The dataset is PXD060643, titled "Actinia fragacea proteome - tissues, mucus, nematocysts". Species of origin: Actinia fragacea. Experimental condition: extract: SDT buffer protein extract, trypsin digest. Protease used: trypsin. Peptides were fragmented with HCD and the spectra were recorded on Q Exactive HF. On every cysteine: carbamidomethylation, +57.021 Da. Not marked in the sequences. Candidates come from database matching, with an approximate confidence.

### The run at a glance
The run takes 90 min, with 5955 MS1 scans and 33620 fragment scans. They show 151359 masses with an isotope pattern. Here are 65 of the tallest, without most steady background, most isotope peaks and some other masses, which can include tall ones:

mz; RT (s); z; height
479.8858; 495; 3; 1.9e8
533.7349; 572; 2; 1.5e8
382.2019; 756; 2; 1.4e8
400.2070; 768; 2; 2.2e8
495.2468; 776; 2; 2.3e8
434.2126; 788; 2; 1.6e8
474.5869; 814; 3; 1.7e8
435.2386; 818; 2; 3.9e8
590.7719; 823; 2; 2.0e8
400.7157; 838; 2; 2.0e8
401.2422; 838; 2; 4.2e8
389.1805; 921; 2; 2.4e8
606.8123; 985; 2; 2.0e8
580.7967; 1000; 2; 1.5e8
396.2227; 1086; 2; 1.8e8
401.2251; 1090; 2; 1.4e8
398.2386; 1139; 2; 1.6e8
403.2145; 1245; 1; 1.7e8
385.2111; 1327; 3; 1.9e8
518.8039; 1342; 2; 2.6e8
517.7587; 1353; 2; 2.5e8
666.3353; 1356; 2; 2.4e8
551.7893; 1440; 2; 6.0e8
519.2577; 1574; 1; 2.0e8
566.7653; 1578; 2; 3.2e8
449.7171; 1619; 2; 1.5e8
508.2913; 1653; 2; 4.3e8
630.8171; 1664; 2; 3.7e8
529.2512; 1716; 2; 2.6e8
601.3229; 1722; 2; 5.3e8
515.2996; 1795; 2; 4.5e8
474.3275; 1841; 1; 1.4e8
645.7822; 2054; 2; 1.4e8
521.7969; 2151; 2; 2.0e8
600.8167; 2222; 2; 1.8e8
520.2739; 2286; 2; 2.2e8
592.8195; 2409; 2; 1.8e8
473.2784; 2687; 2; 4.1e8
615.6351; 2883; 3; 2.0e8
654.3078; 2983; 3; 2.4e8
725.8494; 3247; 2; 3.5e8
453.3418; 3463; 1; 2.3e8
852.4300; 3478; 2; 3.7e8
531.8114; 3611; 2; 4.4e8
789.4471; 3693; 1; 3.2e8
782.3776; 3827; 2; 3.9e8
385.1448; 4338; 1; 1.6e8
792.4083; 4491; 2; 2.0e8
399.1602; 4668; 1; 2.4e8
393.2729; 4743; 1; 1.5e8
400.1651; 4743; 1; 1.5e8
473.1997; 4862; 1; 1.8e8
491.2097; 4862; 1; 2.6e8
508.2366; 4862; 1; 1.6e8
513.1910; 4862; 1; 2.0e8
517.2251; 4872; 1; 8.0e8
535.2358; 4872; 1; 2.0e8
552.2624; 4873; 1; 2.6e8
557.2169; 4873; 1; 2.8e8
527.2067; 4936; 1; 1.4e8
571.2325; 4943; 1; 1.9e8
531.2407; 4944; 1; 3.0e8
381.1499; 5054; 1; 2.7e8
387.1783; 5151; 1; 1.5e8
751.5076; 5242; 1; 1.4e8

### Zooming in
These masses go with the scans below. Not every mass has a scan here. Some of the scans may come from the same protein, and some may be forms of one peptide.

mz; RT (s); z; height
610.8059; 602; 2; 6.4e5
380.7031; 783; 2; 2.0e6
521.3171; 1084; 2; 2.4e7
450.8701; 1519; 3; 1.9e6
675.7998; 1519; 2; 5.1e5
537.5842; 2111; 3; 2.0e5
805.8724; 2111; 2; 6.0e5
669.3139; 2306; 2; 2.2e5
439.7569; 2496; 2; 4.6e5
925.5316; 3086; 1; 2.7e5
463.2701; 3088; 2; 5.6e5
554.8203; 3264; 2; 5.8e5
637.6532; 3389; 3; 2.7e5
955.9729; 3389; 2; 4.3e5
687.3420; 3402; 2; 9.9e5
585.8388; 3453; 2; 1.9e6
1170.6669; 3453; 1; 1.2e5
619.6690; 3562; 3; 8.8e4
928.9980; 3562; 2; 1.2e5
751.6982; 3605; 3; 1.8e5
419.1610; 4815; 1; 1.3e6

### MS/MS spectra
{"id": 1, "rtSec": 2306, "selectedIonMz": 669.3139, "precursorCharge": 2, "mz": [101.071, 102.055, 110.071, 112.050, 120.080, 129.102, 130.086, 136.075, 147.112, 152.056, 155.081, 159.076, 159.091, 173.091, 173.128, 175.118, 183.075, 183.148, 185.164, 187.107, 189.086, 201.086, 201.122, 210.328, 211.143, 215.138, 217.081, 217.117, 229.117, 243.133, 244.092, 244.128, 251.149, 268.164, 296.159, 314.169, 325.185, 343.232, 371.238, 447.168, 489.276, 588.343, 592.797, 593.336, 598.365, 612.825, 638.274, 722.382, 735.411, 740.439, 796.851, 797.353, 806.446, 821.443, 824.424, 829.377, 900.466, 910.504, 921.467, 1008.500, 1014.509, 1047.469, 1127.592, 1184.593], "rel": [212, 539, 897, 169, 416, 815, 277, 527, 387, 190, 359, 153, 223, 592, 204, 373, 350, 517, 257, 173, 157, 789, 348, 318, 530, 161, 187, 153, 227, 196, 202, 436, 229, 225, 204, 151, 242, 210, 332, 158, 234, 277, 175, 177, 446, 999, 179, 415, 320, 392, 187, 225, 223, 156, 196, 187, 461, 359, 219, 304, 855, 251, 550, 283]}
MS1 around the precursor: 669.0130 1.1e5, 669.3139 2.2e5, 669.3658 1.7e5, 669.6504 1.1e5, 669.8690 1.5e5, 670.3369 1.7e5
Peptide matches: {"EAESDAFVNISR": "90%"}
Peak assignments: 102.055 = a1+ | 120.080 = imm(F) | 173.091 = a2+ | 175.118 = y1+ | 183.075 = b2-H2O+ | 201.086 = b2+ | 489.276 = y4+ | 588.343 = y5+ | 735.411 = y6+ | 806.446 = y7+ | 921.467 = y8+ | 1008.500 = y9+

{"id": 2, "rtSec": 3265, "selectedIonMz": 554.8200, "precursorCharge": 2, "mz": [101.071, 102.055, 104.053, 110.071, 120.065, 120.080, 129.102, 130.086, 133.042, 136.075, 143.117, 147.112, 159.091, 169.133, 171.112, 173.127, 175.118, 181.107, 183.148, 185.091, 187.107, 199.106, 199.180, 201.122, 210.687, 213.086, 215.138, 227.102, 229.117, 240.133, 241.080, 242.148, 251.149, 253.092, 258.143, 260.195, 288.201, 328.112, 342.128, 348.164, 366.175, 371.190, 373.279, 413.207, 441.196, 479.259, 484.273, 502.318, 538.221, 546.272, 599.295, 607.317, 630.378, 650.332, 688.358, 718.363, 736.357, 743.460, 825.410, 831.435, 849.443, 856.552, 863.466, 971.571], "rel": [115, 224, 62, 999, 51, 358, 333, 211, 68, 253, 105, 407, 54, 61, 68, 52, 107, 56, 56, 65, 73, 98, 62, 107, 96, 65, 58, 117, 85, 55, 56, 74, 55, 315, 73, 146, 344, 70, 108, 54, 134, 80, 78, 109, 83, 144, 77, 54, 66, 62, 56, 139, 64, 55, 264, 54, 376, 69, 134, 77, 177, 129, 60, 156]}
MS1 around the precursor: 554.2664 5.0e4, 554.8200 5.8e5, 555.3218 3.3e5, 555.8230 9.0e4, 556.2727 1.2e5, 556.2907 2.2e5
Peptide matches: {"HDLLQELLK": "99%"}
Peak assignments: 101.071 = imm(Q) | 102.055 = imm(E) | 110.071 = imm(H) | 129.102 = y1-H2O+ | 130.086 = y1-NH3+ | 147.112 = y1+ | 201.122 = int DL-CO | 229.117 = int DL | 240.133 = b4++ | 242.148 = int LQ | 253.092 = b2+ | 260.195 = y2+ | 348.164 = b3-H2O+ | 366.175 = b3+ | 371.190 = int LQE | 373.279 = y3+ | 479.259 = b4+ | 484.273 = int LLQE | 502.318 = y4+ | 607.317 = b5+ | 630.378 = y5+ | 736.357 = b6+ | 743.460 = y6+ | 831.435 = b7-H2O+ | 849.443 = b7+ | 856.552 = y7+ | 971.571 = y8+

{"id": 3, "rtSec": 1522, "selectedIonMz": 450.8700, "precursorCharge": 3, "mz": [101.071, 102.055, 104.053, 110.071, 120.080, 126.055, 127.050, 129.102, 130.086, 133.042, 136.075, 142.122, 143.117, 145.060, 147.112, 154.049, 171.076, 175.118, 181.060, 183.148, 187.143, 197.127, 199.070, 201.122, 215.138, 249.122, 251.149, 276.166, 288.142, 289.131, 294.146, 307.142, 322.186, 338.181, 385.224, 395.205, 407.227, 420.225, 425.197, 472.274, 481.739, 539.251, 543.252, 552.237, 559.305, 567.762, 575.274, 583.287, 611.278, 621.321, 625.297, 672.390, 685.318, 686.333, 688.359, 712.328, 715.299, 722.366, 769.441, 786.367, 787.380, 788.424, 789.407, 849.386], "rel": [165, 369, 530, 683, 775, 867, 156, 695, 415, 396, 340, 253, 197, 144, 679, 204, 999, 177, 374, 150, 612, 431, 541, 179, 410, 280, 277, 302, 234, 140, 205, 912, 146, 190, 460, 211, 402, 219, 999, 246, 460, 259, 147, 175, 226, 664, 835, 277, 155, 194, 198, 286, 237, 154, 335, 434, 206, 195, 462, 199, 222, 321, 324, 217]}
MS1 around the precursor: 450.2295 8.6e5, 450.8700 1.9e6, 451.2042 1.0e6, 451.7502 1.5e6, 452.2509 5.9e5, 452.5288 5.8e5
Peptide matches: {"ESGDLHEYICK": "99%"}
Peak assignments: 102.055 = a1+ | 110.071 = imm(H) | 129.102 = y1-H2O+ | 130.086 = y1-NH3+ | 133.042 = imm(C(cam)) | 136.075 = imm(Y) | 147.112 = y1+ | 199.070 = b2-H2O+ | 289.131 = y2-H2O+ | 307.142 = y2+ | 420.225 = y3+ | 425.197 = y6++ | 481.739 = y7++ | 539.251 = y8++ | 543.252 = int LHEY | 567.762 = y9++ | 583.287 = y4+ | 611.278 = y10++ | 712.328 = y5+ | 849.386 = y6+

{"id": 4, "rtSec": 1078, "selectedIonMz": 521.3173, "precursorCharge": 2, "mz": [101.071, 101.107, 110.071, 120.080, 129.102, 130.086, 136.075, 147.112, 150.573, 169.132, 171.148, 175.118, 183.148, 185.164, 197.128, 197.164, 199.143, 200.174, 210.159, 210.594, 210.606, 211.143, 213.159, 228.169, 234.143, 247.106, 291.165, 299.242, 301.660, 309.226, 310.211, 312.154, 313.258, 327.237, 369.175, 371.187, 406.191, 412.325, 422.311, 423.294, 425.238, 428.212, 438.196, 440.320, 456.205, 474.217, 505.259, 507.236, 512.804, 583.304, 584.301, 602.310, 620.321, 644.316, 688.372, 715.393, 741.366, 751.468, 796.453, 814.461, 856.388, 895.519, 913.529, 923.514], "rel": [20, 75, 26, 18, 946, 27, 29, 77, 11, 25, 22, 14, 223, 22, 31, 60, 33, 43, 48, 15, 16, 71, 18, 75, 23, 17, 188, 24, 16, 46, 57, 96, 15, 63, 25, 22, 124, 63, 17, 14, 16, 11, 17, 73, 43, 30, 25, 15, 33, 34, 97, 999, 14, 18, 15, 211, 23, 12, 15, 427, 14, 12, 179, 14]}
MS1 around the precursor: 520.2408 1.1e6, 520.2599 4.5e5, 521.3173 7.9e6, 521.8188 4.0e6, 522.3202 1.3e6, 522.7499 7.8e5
Peptide matches: {"KVVIPVDGSK": "99%"}
Peak assignments: 101.107 = a1+ | 129.102 = y1-H2O+ | 130.086 = y1-NH3+ | 147.112 = y1+ | 169.132 = int PV-CO | 171.148 = int VV-CO | 185.164 = int VI-CO | 197.128 = int PV | 199.143 = int VV | 200.174 = a2+ | 210.159 = b2-H2O+ | 211.143 = b2-NH3+ | 213.159 = int VI | 228.169 = b2+ | 234.143 = y2+ | 291.165 = y3+ | 299.242 = a3+ | 301.660 = y6++ | 309.226 = b3-H2O+ | 310.211 = b3-NH3+ | 312.154 = int PVD | 327.237 = b3+ | 369.175 = int PVDG | 406.191 = y4+ | 412.325 = a4+ | 422.311 = b4-H2O+ | 423.294 = b4-NH3+ | 425.238 = int IPVD | 440.320 = b4+ | 456.205 = int PVDGS | 505.259 = y5+ | 512.804 = parent-NH3++ | 584.301 = y6-H2O+ | 602.310 = y6+ | 715.393 = y7+ | 751.468 = b7+ | 796.453 = y8-H2O+ | 814.461 = y8+ | 895.519 = b9+ | 913.529 = y9+

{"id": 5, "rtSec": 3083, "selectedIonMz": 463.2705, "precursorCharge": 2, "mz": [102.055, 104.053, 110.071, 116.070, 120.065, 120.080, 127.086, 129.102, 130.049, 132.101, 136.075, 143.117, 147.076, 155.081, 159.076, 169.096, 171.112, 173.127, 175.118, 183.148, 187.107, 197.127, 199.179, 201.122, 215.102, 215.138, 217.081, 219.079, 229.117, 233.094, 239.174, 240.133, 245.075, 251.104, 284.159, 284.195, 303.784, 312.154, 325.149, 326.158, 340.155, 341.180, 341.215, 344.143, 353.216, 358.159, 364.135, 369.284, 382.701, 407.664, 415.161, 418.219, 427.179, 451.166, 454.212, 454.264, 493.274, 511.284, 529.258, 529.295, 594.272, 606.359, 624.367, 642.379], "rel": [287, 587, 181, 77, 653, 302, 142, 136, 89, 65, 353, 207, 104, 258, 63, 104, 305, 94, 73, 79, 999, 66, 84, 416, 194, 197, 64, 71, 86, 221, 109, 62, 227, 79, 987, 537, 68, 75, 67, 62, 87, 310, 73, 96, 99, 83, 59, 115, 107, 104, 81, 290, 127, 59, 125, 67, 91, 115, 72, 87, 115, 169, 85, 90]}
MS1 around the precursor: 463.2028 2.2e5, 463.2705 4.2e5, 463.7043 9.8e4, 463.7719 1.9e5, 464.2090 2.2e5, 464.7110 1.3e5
Peptide matches: {"IGLISTGPPA": "99%"}
Peak assignments: 143.117 = a2+ | 169.096 = y2-H2O+ | 171.112 = b2+ | 187.107 = y2+ | 284.159 = y3+ | 284.195 = b3+ | 341.180 = y4+ | 454.264 = parent-H2O++ | 529.258 = y6+ | 624.367 = b7-H2O+ | 642.379 = b7+

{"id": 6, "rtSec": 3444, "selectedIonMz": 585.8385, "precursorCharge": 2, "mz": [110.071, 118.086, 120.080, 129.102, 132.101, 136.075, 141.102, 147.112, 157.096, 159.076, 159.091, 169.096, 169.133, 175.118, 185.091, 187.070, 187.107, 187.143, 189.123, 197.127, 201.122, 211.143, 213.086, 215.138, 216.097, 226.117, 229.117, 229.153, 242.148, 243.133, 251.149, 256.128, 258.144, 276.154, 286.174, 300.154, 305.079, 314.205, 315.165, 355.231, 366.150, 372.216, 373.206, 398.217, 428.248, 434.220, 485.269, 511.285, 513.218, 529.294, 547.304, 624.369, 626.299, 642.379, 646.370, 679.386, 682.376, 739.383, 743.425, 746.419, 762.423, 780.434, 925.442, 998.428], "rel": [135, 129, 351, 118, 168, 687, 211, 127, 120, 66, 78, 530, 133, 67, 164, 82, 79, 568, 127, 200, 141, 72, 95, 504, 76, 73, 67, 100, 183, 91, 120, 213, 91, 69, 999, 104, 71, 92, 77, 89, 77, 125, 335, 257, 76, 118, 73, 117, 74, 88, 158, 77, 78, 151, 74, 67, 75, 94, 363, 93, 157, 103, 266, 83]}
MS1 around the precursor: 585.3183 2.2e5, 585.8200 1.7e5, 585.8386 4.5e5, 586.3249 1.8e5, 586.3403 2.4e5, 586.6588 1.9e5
Peptide matches: {"TIVTNIGVSPAV": "99%"}
Peak assignments: 118.086 = y1+ | 187.143 = a2+ | 189.123 = y2+ | 197.127 = b2-H2O+ | 215.138 = b2+ | 256.128 = int SPA | 286.174 = y3+ | 314.205 = b3+ | 315.165 = int VTN | 373.206 = y4+ | 428.248 = int IVTN | 511.285 = b5-H2O+ | 529.294 = b5+ | 624.369 = b6-H2O+ | 642.379 = b6+ | 682.376 = b7-NH3+

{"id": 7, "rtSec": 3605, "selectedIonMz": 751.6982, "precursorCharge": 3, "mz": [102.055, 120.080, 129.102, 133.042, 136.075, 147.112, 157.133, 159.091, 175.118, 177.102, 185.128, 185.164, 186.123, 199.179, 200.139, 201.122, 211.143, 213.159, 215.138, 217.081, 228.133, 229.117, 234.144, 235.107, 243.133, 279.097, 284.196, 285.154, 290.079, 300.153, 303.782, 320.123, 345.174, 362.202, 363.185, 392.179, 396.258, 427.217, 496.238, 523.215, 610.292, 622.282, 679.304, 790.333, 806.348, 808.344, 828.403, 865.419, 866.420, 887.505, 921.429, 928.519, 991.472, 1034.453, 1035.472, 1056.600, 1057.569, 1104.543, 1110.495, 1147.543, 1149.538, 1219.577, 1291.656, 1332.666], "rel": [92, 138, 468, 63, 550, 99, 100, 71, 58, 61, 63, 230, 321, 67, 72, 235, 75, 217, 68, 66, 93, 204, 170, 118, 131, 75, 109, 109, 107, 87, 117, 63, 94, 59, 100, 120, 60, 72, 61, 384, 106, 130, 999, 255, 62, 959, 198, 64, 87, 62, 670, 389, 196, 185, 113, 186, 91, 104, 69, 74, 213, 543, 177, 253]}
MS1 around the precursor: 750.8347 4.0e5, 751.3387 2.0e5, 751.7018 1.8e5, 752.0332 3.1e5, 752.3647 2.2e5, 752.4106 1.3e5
Peptide matches: {"GKPLSESEYLDIIEGVCESK": "99%"}
Peak assignments: 102.055 = imm(E) | 129.102 = y1-H2O+ | 133.042 = imm(C(cam)) | 136.075 = imm(Y) | 147.112 = y1+ | 186.123 = b2+ | 201.122 = int LS | 211.143 = int PL | 215.138 = int IE-CO | 217.081 = int SE | 229.117 = int LD | 234.144 = y2+ | 243.133 = int IE | 290.079 = int CE | 300.153 = int IEG | 345.174 = y3-H2O+ | 363.185 = y3+ | 392.179 = int YLD | 396.258 = b4+ | 427.217 = int PLSE | 496.238 = b9++ | 523.215 = y4+ | 610.292 = b11++ | 622.282 = y5+ | 679.304 = y6+ | 790.333 = y7-H2O+ | 808.344 = y7+ | 828.403 = b8+ | 921.429 = y8+ | 991.472 = b9+ | 1104.543 = b10+ | 1149.538 = y10+ | 1219.577 = b11+ | 1332.666 = b12+

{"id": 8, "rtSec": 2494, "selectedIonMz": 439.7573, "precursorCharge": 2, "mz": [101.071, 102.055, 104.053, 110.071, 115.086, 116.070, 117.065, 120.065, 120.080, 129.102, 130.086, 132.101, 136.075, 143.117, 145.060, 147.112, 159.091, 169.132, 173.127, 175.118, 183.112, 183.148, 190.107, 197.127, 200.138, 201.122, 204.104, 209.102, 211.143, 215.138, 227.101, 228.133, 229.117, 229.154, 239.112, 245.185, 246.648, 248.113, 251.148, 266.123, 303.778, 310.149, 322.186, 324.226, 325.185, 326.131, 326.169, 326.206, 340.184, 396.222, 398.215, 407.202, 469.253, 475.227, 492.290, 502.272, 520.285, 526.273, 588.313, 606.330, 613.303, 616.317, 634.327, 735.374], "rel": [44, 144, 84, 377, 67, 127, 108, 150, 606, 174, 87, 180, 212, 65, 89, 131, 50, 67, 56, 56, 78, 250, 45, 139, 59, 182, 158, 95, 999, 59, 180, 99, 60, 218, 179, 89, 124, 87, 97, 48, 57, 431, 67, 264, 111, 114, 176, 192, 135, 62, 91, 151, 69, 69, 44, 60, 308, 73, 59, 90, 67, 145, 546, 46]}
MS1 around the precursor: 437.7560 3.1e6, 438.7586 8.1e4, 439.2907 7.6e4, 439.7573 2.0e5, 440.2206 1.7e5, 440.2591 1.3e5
Peptide matches: none found

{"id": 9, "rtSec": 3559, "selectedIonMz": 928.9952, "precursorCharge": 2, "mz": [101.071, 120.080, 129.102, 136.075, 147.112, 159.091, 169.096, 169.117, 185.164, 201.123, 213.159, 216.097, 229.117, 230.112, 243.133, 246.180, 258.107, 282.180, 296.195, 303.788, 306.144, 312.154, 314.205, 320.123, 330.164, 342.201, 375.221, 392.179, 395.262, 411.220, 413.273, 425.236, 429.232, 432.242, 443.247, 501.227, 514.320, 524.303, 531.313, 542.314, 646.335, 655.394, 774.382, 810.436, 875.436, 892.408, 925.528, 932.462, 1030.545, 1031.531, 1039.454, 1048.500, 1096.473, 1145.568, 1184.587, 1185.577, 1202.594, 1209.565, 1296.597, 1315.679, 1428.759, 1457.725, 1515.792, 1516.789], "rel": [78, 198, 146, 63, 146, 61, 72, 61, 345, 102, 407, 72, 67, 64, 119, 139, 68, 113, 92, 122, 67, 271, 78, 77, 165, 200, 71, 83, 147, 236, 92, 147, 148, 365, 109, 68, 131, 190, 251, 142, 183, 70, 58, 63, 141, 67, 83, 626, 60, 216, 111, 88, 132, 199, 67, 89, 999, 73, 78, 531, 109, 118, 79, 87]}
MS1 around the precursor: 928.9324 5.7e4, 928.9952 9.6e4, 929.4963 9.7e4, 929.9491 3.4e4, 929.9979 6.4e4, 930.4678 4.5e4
Peptide matches: {"VLESLLGNVGTQDVGEVK": "99%"}
Peak assignments: 101.071 = imm(Q) | 129.102 = y1-H2O+ | 147.112 = y1+ | 185.164 = a2+ | 201.123 = int SL | 213.159 = b2+ | 229.117 = int EV | 230.112 = int TQ | 243.133 = int LE | 246.180 = y2+ | 312.154 = int LES-H2O | 314.205 = a3+ | 330.164 = int LES | 342.201 = b3+ | 375.221 = y3+ | 411.220 = b4-H2O+ | 429.232 = b4+ | 432.242 = y4+ | 443.247 = int LESL | 514.320 = a5+ | 524.303 = b5-H2O+ | 531.313 = y5+ | 542.314 = b5+ | 646.335 = y6+ | 655.394 = b6+ | 875.436 = y8+ | 925.528 = b9+ | 932.462 = y9+ | 1031.531 = y10+ | 1145.568 = y11+ | 1184.587 = y12-H2O+ | 1185.577 = y12-NH3+ | 1202.594 = y12+ | 1315.679 = y13+ | 1428.759 = y14+ | 1515.792 = y15+ | 1516.789 = y15+ isotope

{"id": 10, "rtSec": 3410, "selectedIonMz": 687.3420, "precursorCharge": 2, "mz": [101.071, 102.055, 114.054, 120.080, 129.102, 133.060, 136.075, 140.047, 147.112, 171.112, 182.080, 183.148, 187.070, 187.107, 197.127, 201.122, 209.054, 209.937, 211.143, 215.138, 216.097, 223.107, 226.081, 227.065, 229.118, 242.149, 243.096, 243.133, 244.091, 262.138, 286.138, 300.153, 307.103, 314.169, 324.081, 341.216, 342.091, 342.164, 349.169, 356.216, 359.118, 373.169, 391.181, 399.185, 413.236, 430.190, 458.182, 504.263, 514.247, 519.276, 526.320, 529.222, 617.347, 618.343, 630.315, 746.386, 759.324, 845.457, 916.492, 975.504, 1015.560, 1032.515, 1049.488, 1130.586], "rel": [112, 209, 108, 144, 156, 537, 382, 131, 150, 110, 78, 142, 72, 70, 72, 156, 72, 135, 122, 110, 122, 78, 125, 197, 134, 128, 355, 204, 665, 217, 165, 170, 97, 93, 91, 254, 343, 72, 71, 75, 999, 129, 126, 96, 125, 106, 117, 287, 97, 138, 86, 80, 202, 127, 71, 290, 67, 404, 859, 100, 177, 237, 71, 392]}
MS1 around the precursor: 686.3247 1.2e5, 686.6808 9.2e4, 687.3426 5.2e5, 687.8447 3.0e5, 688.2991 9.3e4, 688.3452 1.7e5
Peptide matches: {"DQDVAVEILEDK": "99%"}
Peak assignments: 101.071 = imm(Q) | 102.055 = imm(E) | 129.102 = y1-H2O+ | 147.112 = y1+ | 171.112 = int VA | 201.122 = int VE-CO | 215.138 = int EI-CO | 216.097 = a2+ | 226.081 = b2-H2O+ | 227.065 = b2-NH3+ | 229.118 = int VE | 243.133 = int EI | 244.091 = b2+ | 262.138 = y2+ | 286.138 = int DVA | 300.153 = int AVE | 342.091 = b3-NH3+ | 356.216 = int EIL | 359.118 = b3+ | 373.169 = y3-H2O+ | 391.181 = y3+ | 413.236 = int AVEI | 430.190 = a4+ | 458.182 = b4+ | 504.263 = y4+ | 529.222 = b5+ | 617.347 = y5+ | 746.386 = y6+ | 845.457 = y7+ | 916.492 = y8+ | 1015.560 = y9+ | 1130.586 = y10+

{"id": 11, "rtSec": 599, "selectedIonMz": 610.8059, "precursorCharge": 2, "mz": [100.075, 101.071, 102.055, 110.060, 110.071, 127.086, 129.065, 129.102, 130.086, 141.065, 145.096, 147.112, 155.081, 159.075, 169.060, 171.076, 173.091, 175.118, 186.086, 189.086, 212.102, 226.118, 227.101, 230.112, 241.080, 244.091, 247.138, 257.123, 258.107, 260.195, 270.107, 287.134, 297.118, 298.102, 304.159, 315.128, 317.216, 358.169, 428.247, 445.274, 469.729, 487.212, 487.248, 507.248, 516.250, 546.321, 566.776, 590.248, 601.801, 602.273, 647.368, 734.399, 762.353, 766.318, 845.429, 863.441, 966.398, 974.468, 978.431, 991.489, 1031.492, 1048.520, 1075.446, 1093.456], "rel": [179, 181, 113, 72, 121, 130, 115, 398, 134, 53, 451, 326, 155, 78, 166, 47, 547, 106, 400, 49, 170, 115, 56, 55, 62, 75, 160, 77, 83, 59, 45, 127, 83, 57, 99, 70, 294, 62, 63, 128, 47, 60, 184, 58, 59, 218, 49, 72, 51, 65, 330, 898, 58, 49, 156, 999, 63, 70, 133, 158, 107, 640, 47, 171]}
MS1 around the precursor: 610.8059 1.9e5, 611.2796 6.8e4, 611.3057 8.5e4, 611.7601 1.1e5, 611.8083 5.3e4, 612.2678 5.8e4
Peptide matches: {"ATGQESTTQGLK": "99%"}
Peak assignments: 101.071 = imm(Q) | 102.055 = imm(E) | 129.102 = y1-H2O+ | 130.086 = y1-NH3+ | 141.065 = int TG-H2O | 145.096 = a2+ | 147.112 = y1+ | 155.081 = b2-H2O+ | 159.075 = int TG | 171.076 = int ST-H2O | 173.091 = b2+ | 186.086 = int GQ | 189.086 = int ST | 212.102 = b3-H2O+ | 230.112 = b3+ | 258.107 = int QE | 260.195 = y2+ | 287.134 = int TGQ | 297.118 = int GQE-H2O | 315.128 = int GQE | 317.216 = y3+ | 358.169 = b4+ | 428.247 = y4-NH3+ | 445.274 = y4+ | 487.212 = b5+ | 487.248 = y9-H2O++ | 516.250 = y10-NH3++ | 546.321 = y5+ | 566.776 = y11-NH3++ | 601.801 = parent-H2O++ | 647.368 = y6+ | 734.399 = y7+ | 845.429 = y8-H2O+ | 863.441 = y8+ | 974.468 = y9-NH3+ | 1031.492 = y10-NH3+ | 1048.520 = y10+

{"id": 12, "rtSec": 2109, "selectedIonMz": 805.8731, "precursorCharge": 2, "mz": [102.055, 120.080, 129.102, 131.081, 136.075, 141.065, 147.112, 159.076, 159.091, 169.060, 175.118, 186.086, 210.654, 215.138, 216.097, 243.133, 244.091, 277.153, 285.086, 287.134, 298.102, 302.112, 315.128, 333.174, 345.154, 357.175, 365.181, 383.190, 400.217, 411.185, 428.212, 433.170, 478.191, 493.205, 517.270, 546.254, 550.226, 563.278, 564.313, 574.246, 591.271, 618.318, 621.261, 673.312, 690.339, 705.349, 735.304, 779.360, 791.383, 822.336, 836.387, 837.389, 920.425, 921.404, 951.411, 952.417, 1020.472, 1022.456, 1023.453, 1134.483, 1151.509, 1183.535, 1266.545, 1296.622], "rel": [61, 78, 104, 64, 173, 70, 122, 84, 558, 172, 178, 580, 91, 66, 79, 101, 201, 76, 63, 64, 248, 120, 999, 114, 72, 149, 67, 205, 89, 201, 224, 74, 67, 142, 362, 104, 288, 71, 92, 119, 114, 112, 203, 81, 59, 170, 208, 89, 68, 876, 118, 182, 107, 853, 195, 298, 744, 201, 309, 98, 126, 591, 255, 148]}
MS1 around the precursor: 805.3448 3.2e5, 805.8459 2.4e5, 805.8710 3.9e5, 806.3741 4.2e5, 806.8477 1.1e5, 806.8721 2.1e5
Peptide matches: {"ANELYVVSNAGCADK": "99%"}
Peak assignments: 102.055 = imm(E) | 129.102 = y1-H2O+ | 136.075 = imm(Y) | 147.112 = y1+ | 169.060 = b2-NH3+ | 186.086 = b2+ | 215.138 = int EL-CO | 216.097 = int NE-CO | 243.133 = int EL | 244.091 = int NE | 277.153 = int LY | 287.134 = a3+ | 298.102 = b3-NH3+ | 315.128 = b3+ | 333.174 = y3+ | 357.175 = int NEL | 400.217 = a4+ | 411.185 = b4-NH3+ | 428.212 = b4+ | 493.205 = y4+ | 550.226 = y5+ | 563.278 = a5+ | 574.246 = b5-NH3+ | 591.271 = b5+ | 621.261 = y6+ | 673.312 = b6-NH3+ | 690.339 = b6+ | 735.304 = y7+ | 822.336 = y8+ | 921.404 = y9+ | 1020.472 = y10+ | 1183.535 = y11+ | 1296.622 = y12+

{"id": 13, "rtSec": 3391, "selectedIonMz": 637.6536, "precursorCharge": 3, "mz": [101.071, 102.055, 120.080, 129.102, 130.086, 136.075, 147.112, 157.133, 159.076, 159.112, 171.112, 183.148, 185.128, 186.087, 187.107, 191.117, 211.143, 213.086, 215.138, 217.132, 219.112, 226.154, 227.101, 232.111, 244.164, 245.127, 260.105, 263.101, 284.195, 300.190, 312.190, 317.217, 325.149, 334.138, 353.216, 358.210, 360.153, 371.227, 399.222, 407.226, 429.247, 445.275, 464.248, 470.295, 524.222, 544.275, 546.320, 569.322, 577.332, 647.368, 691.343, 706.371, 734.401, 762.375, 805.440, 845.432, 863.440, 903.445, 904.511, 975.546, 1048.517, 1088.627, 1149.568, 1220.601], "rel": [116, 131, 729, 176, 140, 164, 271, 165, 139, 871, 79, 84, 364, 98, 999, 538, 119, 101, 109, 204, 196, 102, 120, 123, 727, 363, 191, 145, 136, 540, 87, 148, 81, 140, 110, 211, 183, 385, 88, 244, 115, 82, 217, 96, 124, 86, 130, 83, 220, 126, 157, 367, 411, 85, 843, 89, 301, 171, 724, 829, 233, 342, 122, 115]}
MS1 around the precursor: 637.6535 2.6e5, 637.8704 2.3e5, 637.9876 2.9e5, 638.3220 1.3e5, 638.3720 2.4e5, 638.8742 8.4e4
Compared with scan 11, this peptide measures about 690.34 Da heavier. Shared peaks include scan 11's y1+, y3+, y4+, y5+, y6+ and y7+.
Peptide matches: {"AFDPFLATGQESTTQGLK": "99%"}
Peak assignments: 101.071 = imm(Q) | 102.055 = imm(E) | 120.080 = imm(F) | 129.102 = y1-H2O+ | 130.086 = y1-NH3+ | 147.112 = y1+ | 159.112 = y3++ | 191.117 = a2+ | 219.112 = b2+ | 300.190 = y3-NH3+ | 317.217 = y3+ | 334.138 = b3+ | 358.210 = int PFL | 360.153 = int FDP | 429.247 = int PFLA | 445.275 = y4+ | 546.320 = y5+ | 647.368 = y6+ | 691.343 = b6+ | 734.401 = y7+ | 762.375 = b7+ | 1149.568 = y11+ | 1220.601 = y12+

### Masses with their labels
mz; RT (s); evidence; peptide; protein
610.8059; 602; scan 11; ATGQESTTQGLK; Uncharacterized protein LOC116290232 (A0A6P8H9G2)
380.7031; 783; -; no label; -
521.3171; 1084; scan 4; KVVIPVDGSK; Universal stress protein A-like protein (A0A6P8IRU8)
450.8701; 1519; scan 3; ESGDLHEYICK; Marginal zone B- and B1-cell-specific protein-like (A0A6P8HKK5)
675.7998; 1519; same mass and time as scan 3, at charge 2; ESGDLHEYICK; Marginal zone B- and B1-cell-specific protein-like (A0A6P8HKK5)
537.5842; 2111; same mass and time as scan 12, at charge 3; ANELYVVSNAGCADK; Aminomethyltransferase (A0A6P8IHP3)
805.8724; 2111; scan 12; ANELYVVSNAGCADK; Aminomethyltransferase (A0A6P8IHP3)
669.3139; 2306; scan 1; EAESDAFVNISR; acylaminoacyl-peptidase (A0A6P8IIH6)
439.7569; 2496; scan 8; no label; -
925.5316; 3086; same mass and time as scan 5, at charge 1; IGLISTGPPA; Aminomethyltransferase (A0A6P8IHP3)
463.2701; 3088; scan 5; IGLISTGPPA; Aminomethyltransferase (A0A6P8IHP3)
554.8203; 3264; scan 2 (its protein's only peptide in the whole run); HDLLQELLK; Caspase-8-like isoform X1 (A0A6P8IUC4) (rests on one peptide)
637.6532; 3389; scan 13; AFDPFLATGQESTTQGLK; Uncharacterized protein LOC116290232 (A0A6P8H9G2)
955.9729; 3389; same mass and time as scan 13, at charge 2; AFDPFLATGQESTTQGLK; Uncharacterized protein LOC116290232 (A0A6P8H9G2)
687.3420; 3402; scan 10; DQDVAVEILEDK; Aminomethyltransferase (A0A6P8IHP3)
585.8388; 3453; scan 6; TIVTNIGVSPAV; Uncharacterized protein LOC116290232 (A0A6P8H9G2)
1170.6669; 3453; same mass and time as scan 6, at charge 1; TIVTNIGVSPAV; Uncharacterized protein LOC116290232 (A0A6P8H9G2)
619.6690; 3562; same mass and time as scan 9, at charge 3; VLESLLGNVGTQDVGEVK; acylaminoacyl-peptidase (A0A6P8IIH6)
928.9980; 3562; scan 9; VLESLLGNVGTQDVGEVK; acylaminoacyl-peptidase (A0A6P8IIH6)
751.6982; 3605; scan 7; GKPLSESEYLDIIEGVCESK; Marginal zone B- and B1-cell-specific protein-like (A0A6P8HKK5)
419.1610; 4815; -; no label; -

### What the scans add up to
- Scans 1 and 9: 2 peptides of acylaminoacyl-peptidase (LOC116301430, A0A6P8IIH6, Actinia tenebrosa). These scans cover residues 535-552 and 701-712 of its 719 residues.
- Scans 3 and 7: 2 peptides of Marginal zone B- and B1-cell-specific protein-like (LOC116292285, A0A6P8HKK5, Actinia tenebrosa). These scans cover residues 76-95 and 157-167 of its 199 residues.
- Scans 5, 10 and 12: 3 peptides of Aminomethyltransferase (LOC116301410, A0A6P8IHP3, Actinia tenebrosa). These scans cover residues 140-154, 169-180 and 326-335 of its 408 residues.
- Scans 6, 11 and 13: 3 peptides of Uncharacterized protein LOC116290232 (LOC116290232, A0A6P8H9G2, Actinia tenebrosa). These scans cover residues 31-42 and 119-136 of its 236 residues.